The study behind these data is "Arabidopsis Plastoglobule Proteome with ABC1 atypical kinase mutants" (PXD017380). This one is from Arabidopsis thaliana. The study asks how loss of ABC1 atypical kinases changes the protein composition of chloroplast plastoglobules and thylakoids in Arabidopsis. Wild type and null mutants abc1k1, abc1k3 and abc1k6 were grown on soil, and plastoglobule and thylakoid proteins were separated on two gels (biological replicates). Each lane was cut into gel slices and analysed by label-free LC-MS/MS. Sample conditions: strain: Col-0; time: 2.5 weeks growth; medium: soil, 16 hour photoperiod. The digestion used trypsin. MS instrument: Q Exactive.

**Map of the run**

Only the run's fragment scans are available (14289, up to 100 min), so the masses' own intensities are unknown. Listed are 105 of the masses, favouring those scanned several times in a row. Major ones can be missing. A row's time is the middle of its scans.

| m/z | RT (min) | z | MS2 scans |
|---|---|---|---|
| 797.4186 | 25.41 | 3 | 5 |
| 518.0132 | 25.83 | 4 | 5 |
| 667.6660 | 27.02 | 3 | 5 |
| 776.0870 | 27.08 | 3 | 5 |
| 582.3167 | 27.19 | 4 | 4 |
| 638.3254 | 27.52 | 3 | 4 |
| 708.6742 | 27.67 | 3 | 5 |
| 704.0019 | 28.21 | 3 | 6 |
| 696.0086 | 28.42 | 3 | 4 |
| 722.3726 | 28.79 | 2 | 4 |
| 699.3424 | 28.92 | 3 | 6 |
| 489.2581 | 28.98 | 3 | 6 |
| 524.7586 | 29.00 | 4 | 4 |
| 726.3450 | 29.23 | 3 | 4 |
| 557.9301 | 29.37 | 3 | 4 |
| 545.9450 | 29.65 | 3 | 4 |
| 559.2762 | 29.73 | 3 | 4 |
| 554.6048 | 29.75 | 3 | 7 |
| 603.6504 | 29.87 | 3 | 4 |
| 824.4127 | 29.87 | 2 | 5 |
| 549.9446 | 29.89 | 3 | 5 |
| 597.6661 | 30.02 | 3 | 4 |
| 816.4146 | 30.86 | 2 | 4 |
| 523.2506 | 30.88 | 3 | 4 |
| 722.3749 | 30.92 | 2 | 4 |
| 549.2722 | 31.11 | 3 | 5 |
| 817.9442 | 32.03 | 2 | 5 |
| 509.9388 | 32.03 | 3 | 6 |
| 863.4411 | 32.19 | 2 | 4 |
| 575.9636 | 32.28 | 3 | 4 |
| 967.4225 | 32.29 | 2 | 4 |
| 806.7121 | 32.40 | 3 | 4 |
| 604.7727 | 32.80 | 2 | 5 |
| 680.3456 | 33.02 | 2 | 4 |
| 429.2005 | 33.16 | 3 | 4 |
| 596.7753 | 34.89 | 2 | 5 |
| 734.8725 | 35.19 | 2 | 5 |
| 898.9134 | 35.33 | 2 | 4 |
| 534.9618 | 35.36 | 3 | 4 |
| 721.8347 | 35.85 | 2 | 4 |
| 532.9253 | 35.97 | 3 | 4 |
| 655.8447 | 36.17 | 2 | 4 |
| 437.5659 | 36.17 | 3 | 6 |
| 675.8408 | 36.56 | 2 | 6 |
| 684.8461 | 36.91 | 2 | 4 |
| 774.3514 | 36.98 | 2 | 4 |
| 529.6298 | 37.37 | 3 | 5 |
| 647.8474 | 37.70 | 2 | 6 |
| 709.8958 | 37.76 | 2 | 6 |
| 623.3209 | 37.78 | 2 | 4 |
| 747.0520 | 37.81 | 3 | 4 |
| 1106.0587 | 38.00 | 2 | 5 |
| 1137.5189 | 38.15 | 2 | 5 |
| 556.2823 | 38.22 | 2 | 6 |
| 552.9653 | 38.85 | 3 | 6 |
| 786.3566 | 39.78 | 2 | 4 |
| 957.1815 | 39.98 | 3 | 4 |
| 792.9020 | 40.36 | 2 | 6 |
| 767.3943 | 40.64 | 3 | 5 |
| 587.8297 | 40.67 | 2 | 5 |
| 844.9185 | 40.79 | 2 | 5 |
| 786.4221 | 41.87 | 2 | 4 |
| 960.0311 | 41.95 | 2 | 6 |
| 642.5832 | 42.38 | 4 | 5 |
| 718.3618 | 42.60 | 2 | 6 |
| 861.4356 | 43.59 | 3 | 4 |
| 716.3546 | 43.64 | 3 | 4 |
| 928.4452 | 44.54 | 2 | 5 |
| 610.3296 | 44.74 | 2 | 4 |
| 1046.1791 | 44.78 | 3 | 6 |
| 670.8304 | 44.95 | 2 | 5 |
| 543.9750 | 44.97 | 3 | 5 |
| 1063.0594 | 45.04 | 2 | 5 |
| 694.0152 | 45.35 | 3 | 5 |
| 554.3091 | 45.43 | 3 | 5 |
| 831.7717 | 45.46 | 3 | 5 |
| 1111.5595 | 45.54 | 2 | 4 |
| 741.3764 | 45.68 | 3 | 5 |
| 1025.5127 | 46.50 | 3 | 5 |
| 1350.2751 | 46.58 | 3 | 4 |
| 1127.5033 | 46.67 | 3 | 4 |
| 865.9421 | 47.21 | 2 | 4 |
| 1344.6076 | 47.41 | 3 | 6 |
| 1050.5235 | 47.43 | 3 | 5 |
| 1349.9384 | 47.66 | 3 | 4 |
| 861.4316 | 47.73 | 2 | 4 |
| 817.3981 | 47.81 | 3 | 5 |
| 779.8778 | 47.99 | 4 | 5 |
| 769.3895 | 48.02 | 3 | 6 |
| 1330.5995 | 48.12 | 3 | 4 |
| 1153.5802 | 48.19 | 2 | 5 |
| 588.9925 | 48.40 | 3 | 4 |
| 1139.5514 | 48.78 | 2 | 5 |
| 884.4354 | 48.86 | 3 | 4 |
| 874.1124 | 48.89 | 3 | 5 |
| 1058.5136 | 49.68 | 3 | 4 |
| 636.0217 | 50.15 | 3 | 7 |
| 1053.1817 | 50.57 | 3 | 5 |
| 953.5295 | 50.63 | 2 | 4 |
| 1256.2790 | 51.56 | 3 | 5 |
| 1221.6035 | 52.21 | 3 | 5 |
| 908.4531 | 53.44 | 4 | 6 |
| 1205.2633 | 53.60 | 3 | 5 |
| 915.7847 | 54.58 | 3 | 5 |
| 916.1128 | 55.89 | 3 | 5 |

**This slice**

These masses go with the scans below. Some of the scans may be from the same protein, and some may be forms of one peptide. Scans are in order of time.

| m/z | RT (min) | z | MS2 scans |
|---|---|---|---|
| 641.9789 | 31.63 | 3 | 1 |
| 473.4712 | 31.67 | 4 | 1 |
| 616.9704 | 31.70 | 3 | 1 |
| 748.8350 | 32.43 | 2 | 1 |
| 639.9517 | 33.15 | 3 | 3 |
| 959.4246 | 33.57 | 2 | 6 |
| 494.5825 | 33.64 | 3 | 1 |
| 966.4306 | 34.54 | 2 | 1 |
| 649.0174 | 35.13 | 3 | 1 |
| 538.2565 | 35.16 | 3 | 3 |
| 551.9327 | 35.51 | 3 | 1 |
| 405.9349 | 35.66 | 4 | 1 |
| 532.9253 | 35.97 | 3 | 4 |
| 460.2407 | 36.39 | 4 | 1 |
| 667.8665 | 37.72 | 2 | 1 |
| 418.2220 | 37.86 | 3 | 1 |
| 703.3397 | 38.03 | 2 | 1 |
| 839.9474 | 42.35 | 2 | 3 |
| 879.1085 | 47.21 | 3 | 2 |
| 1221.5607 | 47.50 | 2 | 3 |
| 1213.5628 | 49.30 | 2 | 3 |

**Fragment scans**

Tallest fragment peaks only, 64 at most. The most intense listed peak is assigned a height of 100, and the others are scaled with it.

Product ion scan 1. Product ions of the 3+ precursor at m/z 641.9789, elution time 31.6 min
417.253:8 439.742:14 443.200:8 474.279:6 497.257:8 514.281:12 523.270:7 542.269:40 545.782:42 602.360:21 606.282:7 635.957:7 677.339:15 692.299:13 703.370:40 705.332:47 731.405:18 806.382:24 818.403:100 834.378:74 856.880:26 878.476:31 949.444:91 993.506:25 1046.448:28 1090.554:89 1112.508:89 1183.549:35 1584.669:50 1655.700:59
Marked peaks:
- 417.253: y3
- 439.742: y6^2
- 443.200: b4
- 497.257: y7^2
- 542.269: b5
- 545.782: y8^2
- 602.360: y4
- 677.339: a6
- 705.332: b6
- 731.405: y5
- 806.382: a7
- 834.378: b7
- 878.476: y6
- 993.506: y7
- 1046.448: b9
- 1090.554: y8
Assignment: NRDGVYEPDFEK(+57.02)LER
How sure: moderate, 65%
Competing matches: NRDGVYEPDFEKLE(+57.02)R - very low, 5%
These differ only in where the modification sits.
Protein: Chlorophyll a-b binding protein, chloroplastic (AN1_LOCUS1714, A0A654EA44), if the peptide is right

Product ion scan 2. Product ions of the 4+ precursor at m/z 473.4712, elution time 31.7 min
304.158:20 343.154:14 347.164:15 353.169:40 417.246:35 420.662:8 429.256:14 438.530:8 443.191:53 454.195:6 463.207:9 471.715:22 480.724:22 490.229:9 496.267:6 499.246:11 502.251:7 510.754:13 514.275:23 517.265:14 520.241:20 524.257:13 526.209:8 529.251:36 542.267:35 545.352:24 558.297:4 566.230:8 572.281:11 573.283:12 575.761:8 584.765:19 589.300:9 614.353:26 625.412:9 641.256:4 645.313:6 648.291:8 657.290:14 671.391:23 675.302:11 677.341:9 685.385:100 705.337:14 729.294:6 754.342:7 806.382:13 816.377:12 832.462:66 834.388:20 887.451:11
Marked peaks:
- 304.158: y2
- 353.169: b6^2
- 417.246: y3
- 471.715: y7-18^2
- 480.724: y7^2
- 514.275: a5
- 520.241: y8-18^2
- 524.257: b5-18
- 529.251: y8^2
- 542.267: b5
- 584.765: y9-18^2
- 641.256: PD(+23.96)FEK internal
- 675.302: y10^2
- 677.341: a6
- 705.337: b6
- 729.294: b12-17^2
- 754.342: PD(+23.96)FEKL internal
- 806.382: a7
- 816.377: b7-18
- 834.388: b7
Assignment: NRDGVYEPDFEKLER, carrying an aluminium ion in place of three protons (+23.958 Da) at an undetermined site
How sure: low, 40%
Protein: Chlorophyll a-b binding protein, chloroplastic (AN1_LOCUS1714, A0A654EA44), if the peptide is right

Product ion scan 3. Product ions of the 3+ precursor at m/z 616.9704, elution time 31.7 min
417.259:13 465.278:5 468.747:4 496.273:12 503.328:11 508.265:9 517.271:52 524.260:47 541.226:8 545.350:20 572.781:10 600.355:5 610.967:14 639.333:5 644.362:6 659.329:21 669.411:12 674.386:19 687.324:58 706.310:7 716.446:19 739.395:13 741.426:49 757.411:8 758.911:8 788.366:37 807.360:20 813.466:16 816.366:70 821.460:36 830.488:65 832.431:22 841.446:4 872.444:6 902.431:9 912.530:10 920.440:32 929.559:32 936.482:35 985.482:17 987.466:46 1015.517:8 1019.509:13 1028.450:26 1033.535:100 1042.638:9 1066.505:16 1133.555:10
Marked peaks:
- 468.747: y7^2
- 508.265: y8-18^2
- 517.271: y8^2
- 524.260: b5
- 545.350: y4
- 572.781: y9-18^2
- 610.967: p-18^3
- 659.329: a6
- 674.386: y5
- 687.324: b6
- 816.366: b7
- 821.460: y6
- 936.482: y7
- 1015.517: y8-18
- 1028.450: b9
- 1033.535: y8
Assignment: NRD(-18.01)GVYEPDFEKLER
How sure: high, 85%
Protein: Chlorophyll a-b binding protein, chloroplastic (AN1_LOCUS1714, A0A654EA44)

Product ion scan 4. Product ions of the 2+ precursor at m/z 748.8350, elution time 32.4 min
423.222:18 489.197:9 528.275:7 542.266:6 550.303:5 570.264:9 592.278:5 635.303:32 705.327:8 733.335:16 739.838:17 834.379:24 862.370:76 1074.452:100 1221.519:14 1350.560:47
Marked peaks:
- 423.222: y3
- 489.197: EPDF internal
- 542.266: a5
- 570.264: b5
- 635.303: y5
- 739.838: p-18^2
- 834.379: a7
- 862.370: b7
- 1074.452: b9
- 1221.519: b10
- 1350.560: b11
Assignment: (+27.99)-NRDGVYEPDFEK
How sure: low, 40%
Protein: Chlorophyll a-b binding protein, chloroplastic (AN1_LOCUS1714, A0A654EA44), if the peptide is right

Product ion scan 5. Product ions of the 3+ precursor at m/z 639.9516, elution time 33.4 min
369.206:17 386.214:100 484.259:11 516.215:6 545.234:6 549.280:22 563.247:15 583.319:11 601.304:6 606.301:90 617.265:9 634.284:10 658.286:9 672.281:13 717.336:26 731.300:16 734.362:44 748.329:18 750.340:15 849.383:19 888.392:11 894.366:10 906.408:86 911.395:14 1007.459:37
Marked peaks:
- 386.214: y4
- 545.234: b5-18
- 549.280: y5
- 563.247: b5
- 606.301: y6
- 617.265: b6-17
- 634.284: b6
- 717.336: y7-17
- 731.300: b7-17
- 734.362: y7
- 748.329: b7
- 849.383: y8
- 888.392: y9-18
- 894.366: b8-17
- 906.408: y9
- 911.395: b8
- 1007.459: y10
Assignment: TAENFANYTGDQGYPGGR
How sure: very high, 99%
Protein: Chlorophyll a-b binding protein, chloroplastic (AN1_LOCUS1714, A0A654EA44)

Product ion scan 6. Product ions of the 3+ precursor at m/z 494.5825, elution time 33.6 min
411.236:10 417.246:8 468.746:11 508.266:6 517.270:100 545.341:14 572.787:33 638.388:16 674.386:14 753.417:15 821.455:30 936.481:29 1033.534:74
Compared with scan 3, the neutral mass is about 367.16 Da lighter. Shared peaks include that scan's y4, y5, y6, y7, y7^2, y8 and y8^2.
Marked peaks:
- 411.236: y6^2
- 417.246: y3
- 468.746: y7^2
- 508.266: y8-18^2
- 517.270: y8^2
- 545.341: y4
- 572.787: y9-18^2
- 674.386: y5
- 821.455: y6
- 936.481: y7
- 1033.534: y8
Assignment: GVYEPDFEKLER
How sure: very high, 99%
Protein: Chlorophyll a-b binding protein, chloroplastic (AN1_LOCUS1714, A0A654EA44)

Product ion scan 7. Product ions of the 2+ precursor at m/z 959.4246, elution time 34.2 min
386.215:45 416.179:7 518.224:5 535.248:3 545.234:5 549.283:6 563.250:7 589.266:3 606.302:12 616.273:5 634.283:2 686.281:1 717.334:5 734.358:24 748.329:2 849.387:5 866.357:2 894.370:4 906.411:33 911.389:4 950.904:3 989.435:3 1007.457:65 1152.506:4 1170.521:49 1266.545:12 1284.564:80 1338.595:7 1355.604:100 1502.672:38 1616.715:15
The same neutral mass as scan 5, at another charge. The peaks in common include that scan's b8, y4, y5, y6, y7, y8, y9 and y10.
Marked peaks:
- 386.215: y4
- 416.179: b4
- 545.234: b5-18
- 549.283: y5
- 563.250: b5
- 606.302: y6
- 616.273: b6-18
- 634.283: b6
- 717.334: y7-17
- 734.358: y7
- 748.329: b7
- 849.387: y8
- 894.370: b8-17
- 906.411: y9
- 911.389: b8
- 950.904: p-17^2
- 1007.457: y10
- 1152.506: y11-18
- 1170.521: y11
- 1266.545: y12-18
- 1284.564: y12
- 1355.604: y13
- 1502.672: y14
- 1616.715: y15
Assignment: TAENFANYTGDQGYPGGR
How sure: very high, 99%
Protein: Chlorophyll a-b binding protein, chloroplastic (AN1_LOCUS1714, A0A654EA44)

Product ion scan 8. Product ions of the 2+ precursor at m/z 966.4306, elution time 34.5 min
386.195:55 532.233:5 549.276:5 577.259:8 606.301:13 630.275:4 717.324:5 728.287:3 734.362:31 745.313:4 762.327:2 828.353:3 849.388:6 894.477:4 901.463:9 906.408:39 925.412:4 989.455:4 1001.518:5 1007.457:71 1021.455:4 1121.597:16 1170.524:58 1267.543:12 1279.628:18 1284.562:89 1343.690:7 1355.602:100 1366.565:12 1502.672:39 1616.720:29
Against scan 7, this peptide measures about 14.01 Da heavier. Shared peaks include that scan's y8, y9, y10, y11, y12, y13, y14 and y15. Moved by the same mass: scan 7's b5 to 577.259, b8 to 925.412.
Marked peaks:
- 549.276: y5
- 577.259: b5
- 606.301: y6
- 734.362: y7
- 745.313: b7-17
- 849.388: y8
- 906.408: y9
- 925.412: b8
- 989.455: y10-18
- 1007.457: y10
- 1170.524: y11
- 1267.543: y12-17
- 1284.562: y12
- 1355.602: y13
- 1366.565: b13-17
- 1502.672: y14
- 1616.720: y15
Assignment: TAE(+14.02)NFANYTGDQGYPGGR
How sure: high, 85%
Protein: Chlorophyll a-b binding protein, chloroplastic (AN1_LOCUS1714, A0A654EA44)

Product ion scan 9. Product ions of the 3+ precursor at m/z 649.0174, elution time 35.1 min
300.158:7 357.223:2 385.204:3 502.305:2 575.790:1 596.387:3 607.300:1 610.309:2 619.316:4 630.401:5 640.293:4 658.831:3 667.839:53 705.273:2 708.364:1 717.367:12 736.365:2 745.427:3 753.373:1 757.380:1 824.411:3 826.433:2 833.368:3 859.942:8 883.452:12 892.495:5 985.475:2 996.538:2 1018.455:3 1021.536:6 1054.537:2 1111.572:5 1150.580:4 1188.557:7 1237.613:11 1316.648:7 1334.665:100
Marked peaks:
- 300.158: IAD internal
- 502.305: y5
- 575.790: y10^2
- 610.309: y11-18^2
- 619.316: y11^2
- 630.401: y6
- 658.831: y12-18^2
- 667.839: y12^2
- 705.273: PSEEFD internal
- 708.364: y13-18^2
- 717.367: y13^2
- 745.427: y7
- 824.411: y15^2
- 859.942: y16^2
- 892.495: y8
- 1021.536: y9
- 1150.580: y10
- 1237.613: y11
- 1316.648: y12-18
- 1334.665: y12
Assignment: IIADVVPSEEFDKNAGIK
How sure: very high, 99%
Protein: ATP-dependent Clp protease proteolytic subunit-related protein 3, chloroplastic (CLPR3, Q8L770)

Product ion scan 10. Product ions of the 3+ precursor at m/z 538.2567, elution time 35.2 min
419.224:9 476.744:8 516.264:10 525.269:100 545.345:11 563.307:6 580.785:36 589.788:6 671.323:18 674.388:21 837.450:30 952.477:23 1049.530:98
Marked peaks: -
Assignment: unknown

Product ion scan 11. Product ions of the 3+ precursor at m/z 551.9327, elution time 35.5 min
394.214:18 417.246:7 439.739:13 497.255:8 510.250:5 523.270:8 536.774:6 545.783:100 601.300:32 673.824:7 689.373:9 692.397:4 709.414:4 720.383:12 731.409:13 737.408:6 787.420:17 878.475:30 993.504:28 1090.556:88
Marked peaks:
- 417.246: y3
- 439.739: y6^2
- 497.255: y7^2
- 536.774: y8-18^2
- 545.783: y8^2
- 601.300: y9-18^2
- 731.409: y5
- 878.475: y6
- 993.504: y7
- 1090.556: y8
Assignment: DGVYEPDFEK(+57.02)LER
How sure: very low, 30%
Competing matches: DGVYEPDFE(+57.02)KLER - very low, 5%
These differ only in where the modification sits.
Protein: Chlorophyll a-b binding protein, chloroplastic (AN1_LOCUS1714, A0A654EA44), if the peptide is right

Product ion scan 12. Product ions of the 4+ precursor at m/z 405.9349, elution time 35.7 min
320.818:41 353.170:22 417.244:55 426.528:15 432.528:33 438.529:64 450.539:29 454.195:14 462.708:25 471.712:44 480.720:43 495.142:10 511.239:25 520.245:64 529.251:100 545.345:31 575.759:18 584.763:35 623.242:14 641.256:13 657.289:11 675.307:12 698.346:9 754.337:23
Relative to scan 6, the neutral mass is about 138.98 Da heavier. Shared peaks include scan 6's y3 and y4. Moved by the same mass, divided by the ion's charge: that scan's y6^2 to 480.720 (y7^2 here).
Marked peaks:
- 320.818: y7^3
- 353.170: y8^3
- 417.244: y3
- 450.539: y10^3
- 471.712: y7-18^2
- 480.720: y7^2
- 520.245: y8-18^2
- 529.251: y8^2
- 545.345: y4
- 584.763: y9-18^2
- 641.256: PDFE(+23.96)K internal
- 675.307: y10^2
- 698.346: y5
- 754.337: PDFE(+23.96)KL internal
Assignment: DGVYEPDFEKLER with an aluminium ion in place of three protons (+23.958 Da) (unlocalised)
How sure: high, 90%
Protein: Chlorophyll a-b binding protein, chloroplastic (AN1_LOCUS1714, A0A654EA44)

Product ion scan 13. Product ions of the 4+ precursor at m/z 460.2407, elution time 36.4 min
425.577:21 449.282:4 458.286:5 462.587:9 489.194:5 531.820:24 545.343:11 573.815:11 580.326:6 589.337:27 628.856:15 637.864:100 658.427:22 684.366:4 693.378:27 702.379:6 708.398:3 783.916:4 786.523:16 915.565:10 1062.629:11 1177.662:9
Compared with scan 12, the neutral mass is about 217.22 Da heavier. Moved by the same mass, divided by the ion's charge: that scan's y5 to 915.565 (y7 here), y7^2 to 589.337 (y9^2 here), y8^2 to 637.864 (y10^2 here), y8^3 to 425.577 (y10^3 here), y10^2 to 783.916 (y12^2 here).
Marked peaks:
- 425.577: y10^3
- 449.282: y7-18^2
- 458.286: y7^2
- 531.820: y8^2
- 545.343: y4
- 580.326: y9-18^2
- 589.337: y9^2
- 628.856: y10-18^2
- 637.864: y10^2
- 658.427: y5
- 693.378: y11-18^2
- 702.379: y11^2
- 783.916: y12^2
- 786.523: y6
- 915.565: y7
- 1062.629: y8
- 1177.662: y9
Assignment: DGVYEPDFEKLERLK
How sure: very high, 99%
Protein: Chlorophyll a-b binding protein, chloroplastic (AN1_LOCUS1714, A0A654EA44)

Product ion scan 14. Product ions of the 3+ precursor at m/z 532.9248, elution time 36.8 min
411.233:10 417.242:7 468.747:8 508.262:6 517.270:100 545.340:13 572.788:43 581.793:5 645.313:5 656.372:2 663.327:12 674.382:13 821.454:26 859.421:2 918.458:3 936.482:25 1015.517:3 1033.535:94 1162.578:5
Against scan 12, this peptide measures about 23.96 Da lighter. The peaks in common include scan 12's y3 and y4. Shifted by that mass, divided by the ion's charge: that scan's y5 to 674.382, y7^2 to 468.747, y8^2 to 517.270, y10^2 to 663.327.
Marked peaks:
- 411.233: y6^2
- 417.242: y3
- 468.747: y7^2
- 508.262: y8-18^2
- 517.270: y8^2
- 545.340: y4
- 572.788: y9-18^2
- 581.793: y9^2
- 656.372: y5-18
- 663.327: y10^2
- 674.382: y5
- 821.454: y6
- 918.458: y7-18
- 936.482: y7
- 1015.517: y8-18
- 1033.535: y8
- 1162.578: y9
Assignment: DGVYEPDFEKLER
How sure: very high, 99%
Protein: Chlorophyll a-b binding protein, chloroplastic (AN1_LOCUS1714, A0A654EA44)

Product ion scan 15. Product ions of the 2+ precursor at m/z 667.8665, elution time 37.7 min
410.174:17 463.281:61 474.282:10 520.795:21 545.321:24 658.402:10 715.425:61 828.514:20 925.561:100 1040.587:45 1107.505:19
Marked peaks:
- 410.174: b3
- 463.281: y9^2
- 474.282: y4
- 520.795: y10^2
- 545.321: y5
- 658.402: y6
- 715.425: y7
- 828.514: y8
- 925.561: y9
- 1040.587: y10
Assignment: FFDPLGLAGKNR
How sure: very high, 99%
Protein: Chlorophyll a-b binding protein, chloroplastic (AN1_LOCUS1714, A0A654EA44)

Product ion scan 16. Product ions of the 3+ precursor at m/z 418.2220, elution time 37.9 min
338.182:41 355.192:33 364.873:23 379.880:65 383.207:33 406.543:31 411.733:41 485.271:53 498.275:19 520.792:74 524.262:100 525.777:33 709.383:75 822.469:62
Marked peaks:
- 338.182: y2
- 355.192: y4^2
- 379.880: y8^3
- 411.733: y5^2
- 485.271: y6^2
- 520.792: y7^2
- 524.262: y3
- 709.383: y4
- 822.469: y5
Assignment: DPAFLK(+57.02)WYR
How sure: high, 90%
Protein: Chlorophyll a-b binding protein, chloroplastic (AN1_LOCUS1714, A0A654EA44)

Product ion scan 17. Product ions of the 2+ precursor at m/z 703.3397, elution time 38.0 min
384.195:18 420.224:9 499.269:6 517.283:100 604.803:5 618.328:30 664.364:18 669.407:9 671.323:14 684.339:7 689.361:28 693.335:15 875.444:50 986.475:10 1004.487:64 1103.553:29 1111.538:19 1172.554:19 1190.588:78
Marked peaks:
- 384.195: b4-18
- 420.224: y3
- 499.269: y4-18
- 517.283: y4
- 618.328: y5
- 689.361: y6
- 875.444: y7
- 986.475: b9
- 1004.487: y8
- 1103.553: y9
- 1172.554: b10
- 1190.588: y10
Assignment: SQSVEWATPWSK
How sure: high, 90%
Protein: Chlorophyll a-b binding protein, chloroplastic (AN1_LOCUS1714, A0A654EA44)

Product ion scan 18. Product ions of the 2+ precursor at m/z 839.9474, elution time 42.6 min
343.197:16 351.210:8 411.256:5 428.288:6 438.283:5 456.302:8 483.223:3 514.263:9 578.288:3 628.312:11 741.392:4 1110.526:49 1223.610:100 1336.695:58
Marked peaks:
- 343.197: b3
- 1223.610: y10
- 1336.695: y11
Assignment: TQLLSEYGQVLWNK
How sure: low, 60%
Protein: Transcription elongation factor SPT6-like (At1g63210, Q9CAM1), if the peptide is right

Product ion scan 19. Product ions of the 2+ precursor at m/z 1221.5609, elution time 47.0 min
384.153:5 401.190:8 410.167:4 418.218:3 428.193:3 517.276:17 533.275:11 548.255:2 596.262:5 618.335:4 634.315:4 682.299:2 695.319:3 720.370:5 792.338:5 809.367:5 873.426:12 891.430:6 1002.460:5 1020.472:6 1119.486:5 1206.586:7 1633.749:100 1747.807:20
Marked peaks:
- 517.276: y4
- 548.255: b4
- 618.335: y5
- 695.319: b5
- 792.338: b6-17
- 809.367: b6
- 873.426: y7-18
- 891.430: y7
- 1002.460: y8-18
- 1020.472: y8
- 1206.586: y10
- 1633.749: y14
- 1747.807: y15
Assignment: WVDFFNPDSQSVEW(+15.99)ATPWSK
How sure: very low, 20%
Competing matches: WVDFFNPDSQSVEWATPW(+15.99)SK - very low, 15%
These differ only in where the modification sits.
Protein: Chlorophyll a-b binding protein, chloroplastic (AN1_LOCUS1714, A0A654EA44), if the peptide is right

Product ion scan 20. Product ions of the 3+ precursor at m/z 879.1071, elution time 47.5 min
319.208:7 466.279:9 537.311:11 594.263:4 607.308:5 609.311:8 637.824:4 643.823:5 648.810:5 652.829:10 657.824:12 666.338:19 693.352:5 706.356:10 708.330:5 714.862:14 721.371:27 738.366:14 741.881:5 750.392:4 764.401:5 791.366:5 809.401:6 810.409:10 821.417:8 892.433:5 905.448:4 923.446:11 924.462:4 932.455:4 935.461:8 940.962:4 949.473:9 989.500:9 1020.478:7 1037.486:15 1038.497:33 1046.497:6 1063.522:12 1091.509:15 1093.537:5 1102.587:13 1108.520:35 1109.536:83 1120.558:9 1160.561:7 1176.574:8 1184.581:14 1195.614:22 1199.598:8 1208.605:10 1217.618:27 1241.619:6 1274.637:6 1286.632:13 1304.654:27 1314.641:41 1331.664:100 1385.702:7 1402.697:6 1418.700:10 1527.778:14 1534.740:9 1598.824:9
Marked peaks:
- 609.311: y10^2
- 643.823: y11-18^2
- 652.829: y11^2
- 657.824: b13-17^2
- 666.338: b13^2
- 932.455: b9
- 1199.598: y10-18
- 1217.618: y10
- 1286.632: y11-18
- 1304.654: y11
- 1314.641: b13-17
- 1331.664: b13
- 1418.700: b14
Assignment: M(+15.99)KP(+15.99)TTNGGLLASQSSSSFSFPRFR
How sure: very low, 25%
Competing matches: IQRENNAPDEFPNFVREGFEVK - very low, 20%
The fragments do not clearly separate these candidates.
Protein: Protein RETICULATA-RELATED 5, chloroplastic (RER5, Q9SIY5), if the peptide is right

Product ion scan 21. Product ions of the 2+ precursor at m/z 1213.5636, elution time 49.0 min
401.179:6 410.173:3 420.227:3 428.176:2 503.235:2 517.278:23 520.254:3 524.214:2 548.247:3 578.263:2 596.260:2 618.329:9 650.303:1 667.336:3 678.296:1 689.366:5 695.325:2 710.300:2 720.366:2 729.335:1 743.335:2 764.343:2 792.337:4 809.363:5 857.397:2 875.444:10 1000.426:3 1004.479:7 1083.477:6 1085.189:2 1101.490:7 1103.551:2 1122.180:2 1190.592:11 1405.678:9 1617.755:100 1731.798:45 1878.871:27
Compared with scan 17, this peptide measures about 1020.45 Da heavier. The peaks in common include that scan's y3, y4, y5, y6, y7, y8, y9 and y10.
Marked peaks:
- 401.179: b3
- 410.173: DFF internal
- 420.227: y3
- 428.176: PDSQ internal
- 517.278: y4
- 520.254: a4
- 524.214: DFFN internal
- 548.247: b4
- 618.329: y5
- 689.366: y6
- 695.325: b5
- 792.337: b6-17
- 809.363: b6
- 857.397: y15-18^2
- 875.444: y7
- 1004.479: y8
- 1103.551: y9
- 1190.592: y10
- 1405.678: y12
- 1617.755: y14
- 1731.798: y15
- 1878.871: y16
Assignment: WVDFFNPDSQSVEWATPWSK
How sure: very high, 99%
Protein: Chlorophyll a-b binding protein, chloroplastic (AN1_LOCUS1714, A0A654EA44)

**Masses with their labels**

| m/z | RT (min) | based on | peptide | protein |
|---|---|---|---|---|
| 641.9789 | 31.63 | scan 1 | NRDGVYEPDFEK(+57.02)LER (uncertain) | Chlorophyll a-b binding protein, chloroplastic (A0A654EA44), if the peptide is right |
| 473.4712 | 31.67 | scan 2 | NRDGVYEPDFEKLER with an aluminium ion in place of three protons (+23.958 Da); the site is not settled (only a guess) | Chlorophyll a-b binding protein, chloroplastic (A0A654EA44), if the peptide is right |
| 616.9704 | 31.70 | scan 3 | NRD(-18.01)GVYEPDFEKLER | Chlorophyll a-b binding protein, chloroplastic (A0A654EA44) |
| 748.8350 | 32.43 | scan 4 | (+27.99)-NRDGVYEPDFEK (only a guess) | Chlorophyll a-b binding protein, chloroplastic (A0A654EA44), if the peptide is right |
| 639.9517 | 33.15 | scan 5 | TAENFANYTGDQGYPGGR | Chlorophyll a-b binding protein, chloroplastic (A0A654EA44) |
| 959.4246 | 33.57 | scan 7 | TAENFANYTGDQGYPGGR | Chlorophyll a-b binding protein, chloroplastic (A0A654EA44) |
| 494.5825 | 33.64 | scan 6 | GVYEPDFEKLER | Chlorophyll a-b binding protein, chloroplastic (A0A654EA44) |
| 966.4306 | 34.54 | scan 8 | TAE(+14.02)NFANYTGDQGYPGGR | Chlorophyll a-b binding protein, chloroplastic (A0A654EA44) |
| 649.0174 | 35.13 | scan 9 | IIADVVPSEEFDKNAGIK | CLPR3 |
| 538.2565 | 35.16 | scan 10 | unlabelled | - |
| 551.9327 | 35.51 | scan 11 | DGVYEPDFEK(+57.02)LER (only a guess) | Chlorophyll a-b binding protein, chloroplastic (A0A654EA44), if the peptide is right |
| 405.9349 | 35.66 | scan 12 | DGVYEPDFEKLER, carrying an aluminium ion in place of three protons (+23.958 Da) at an undetermined site | Chlorophyll a-b binding protein, chloroplastic (A0A654EA44) |
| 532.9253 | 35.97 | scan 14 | DGVYEPDFEKLER | Chlorophyll a-b binding protein, chloroplastic (A0A654EA44) |
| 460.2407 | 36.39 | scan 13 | DGVYEPDFEKLERLK | Chlorophyll a-b binding protein, chloroplastic (A0A654EA44) |
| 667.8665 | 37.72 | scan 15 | FFDPLGLAGKNR | Chlorophyll a-b binding protein, chloroplastic (A0A654EA44) |
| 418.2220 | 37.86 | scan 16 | DPAFLK(+57.02)WYR | Chlorophyll a-b binding protein, chloroplastic (A0A654EA44) |
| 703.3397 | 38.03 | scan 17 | SQSVEWATPWSK | Chlorophyll a-b binding protein, chloroplastic (A0A654EA44) |
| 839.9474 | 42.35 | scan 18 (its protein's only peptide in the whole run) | TQLLSEYGQVLWNK (uncertain) | At1g63210, if the peptide is right (rests on one peptide) |
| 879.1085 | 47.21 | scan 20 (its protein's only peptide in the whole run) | M(+15.99)KP(+15.99)TTNGGLLASQSSSSFSFPRFR (only a guess) | RER5, if the peptide is right (rests on one peptide) |
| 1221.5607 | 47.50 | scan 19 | WVDFFNPDSQSVEW(+15.99)ATPWSK (only a guess) | Chlorophyll a-b binding protein, chloroplastic (A0A654EA44), if the peptide is right |
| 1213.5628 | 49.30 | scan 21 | WVDFFNPDSQSVEWATPWSK | Chlorophyll a-b binding protein, chloroplastic (A0A654EA44) |

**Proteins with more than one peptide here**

- Scans 3, 5, 6, 7, 8, 12, 13, 14, 15, 16, 17 and 21: 9 peptides of Chlorophyll a-b binding protein, chloroplastic (AN1_LOCUS1714, A0A654EA44). These scans cover residues 91-99 and 161-225 of its 258 residues. Scans 1, 2, 4, 11 and 19 may belong here too.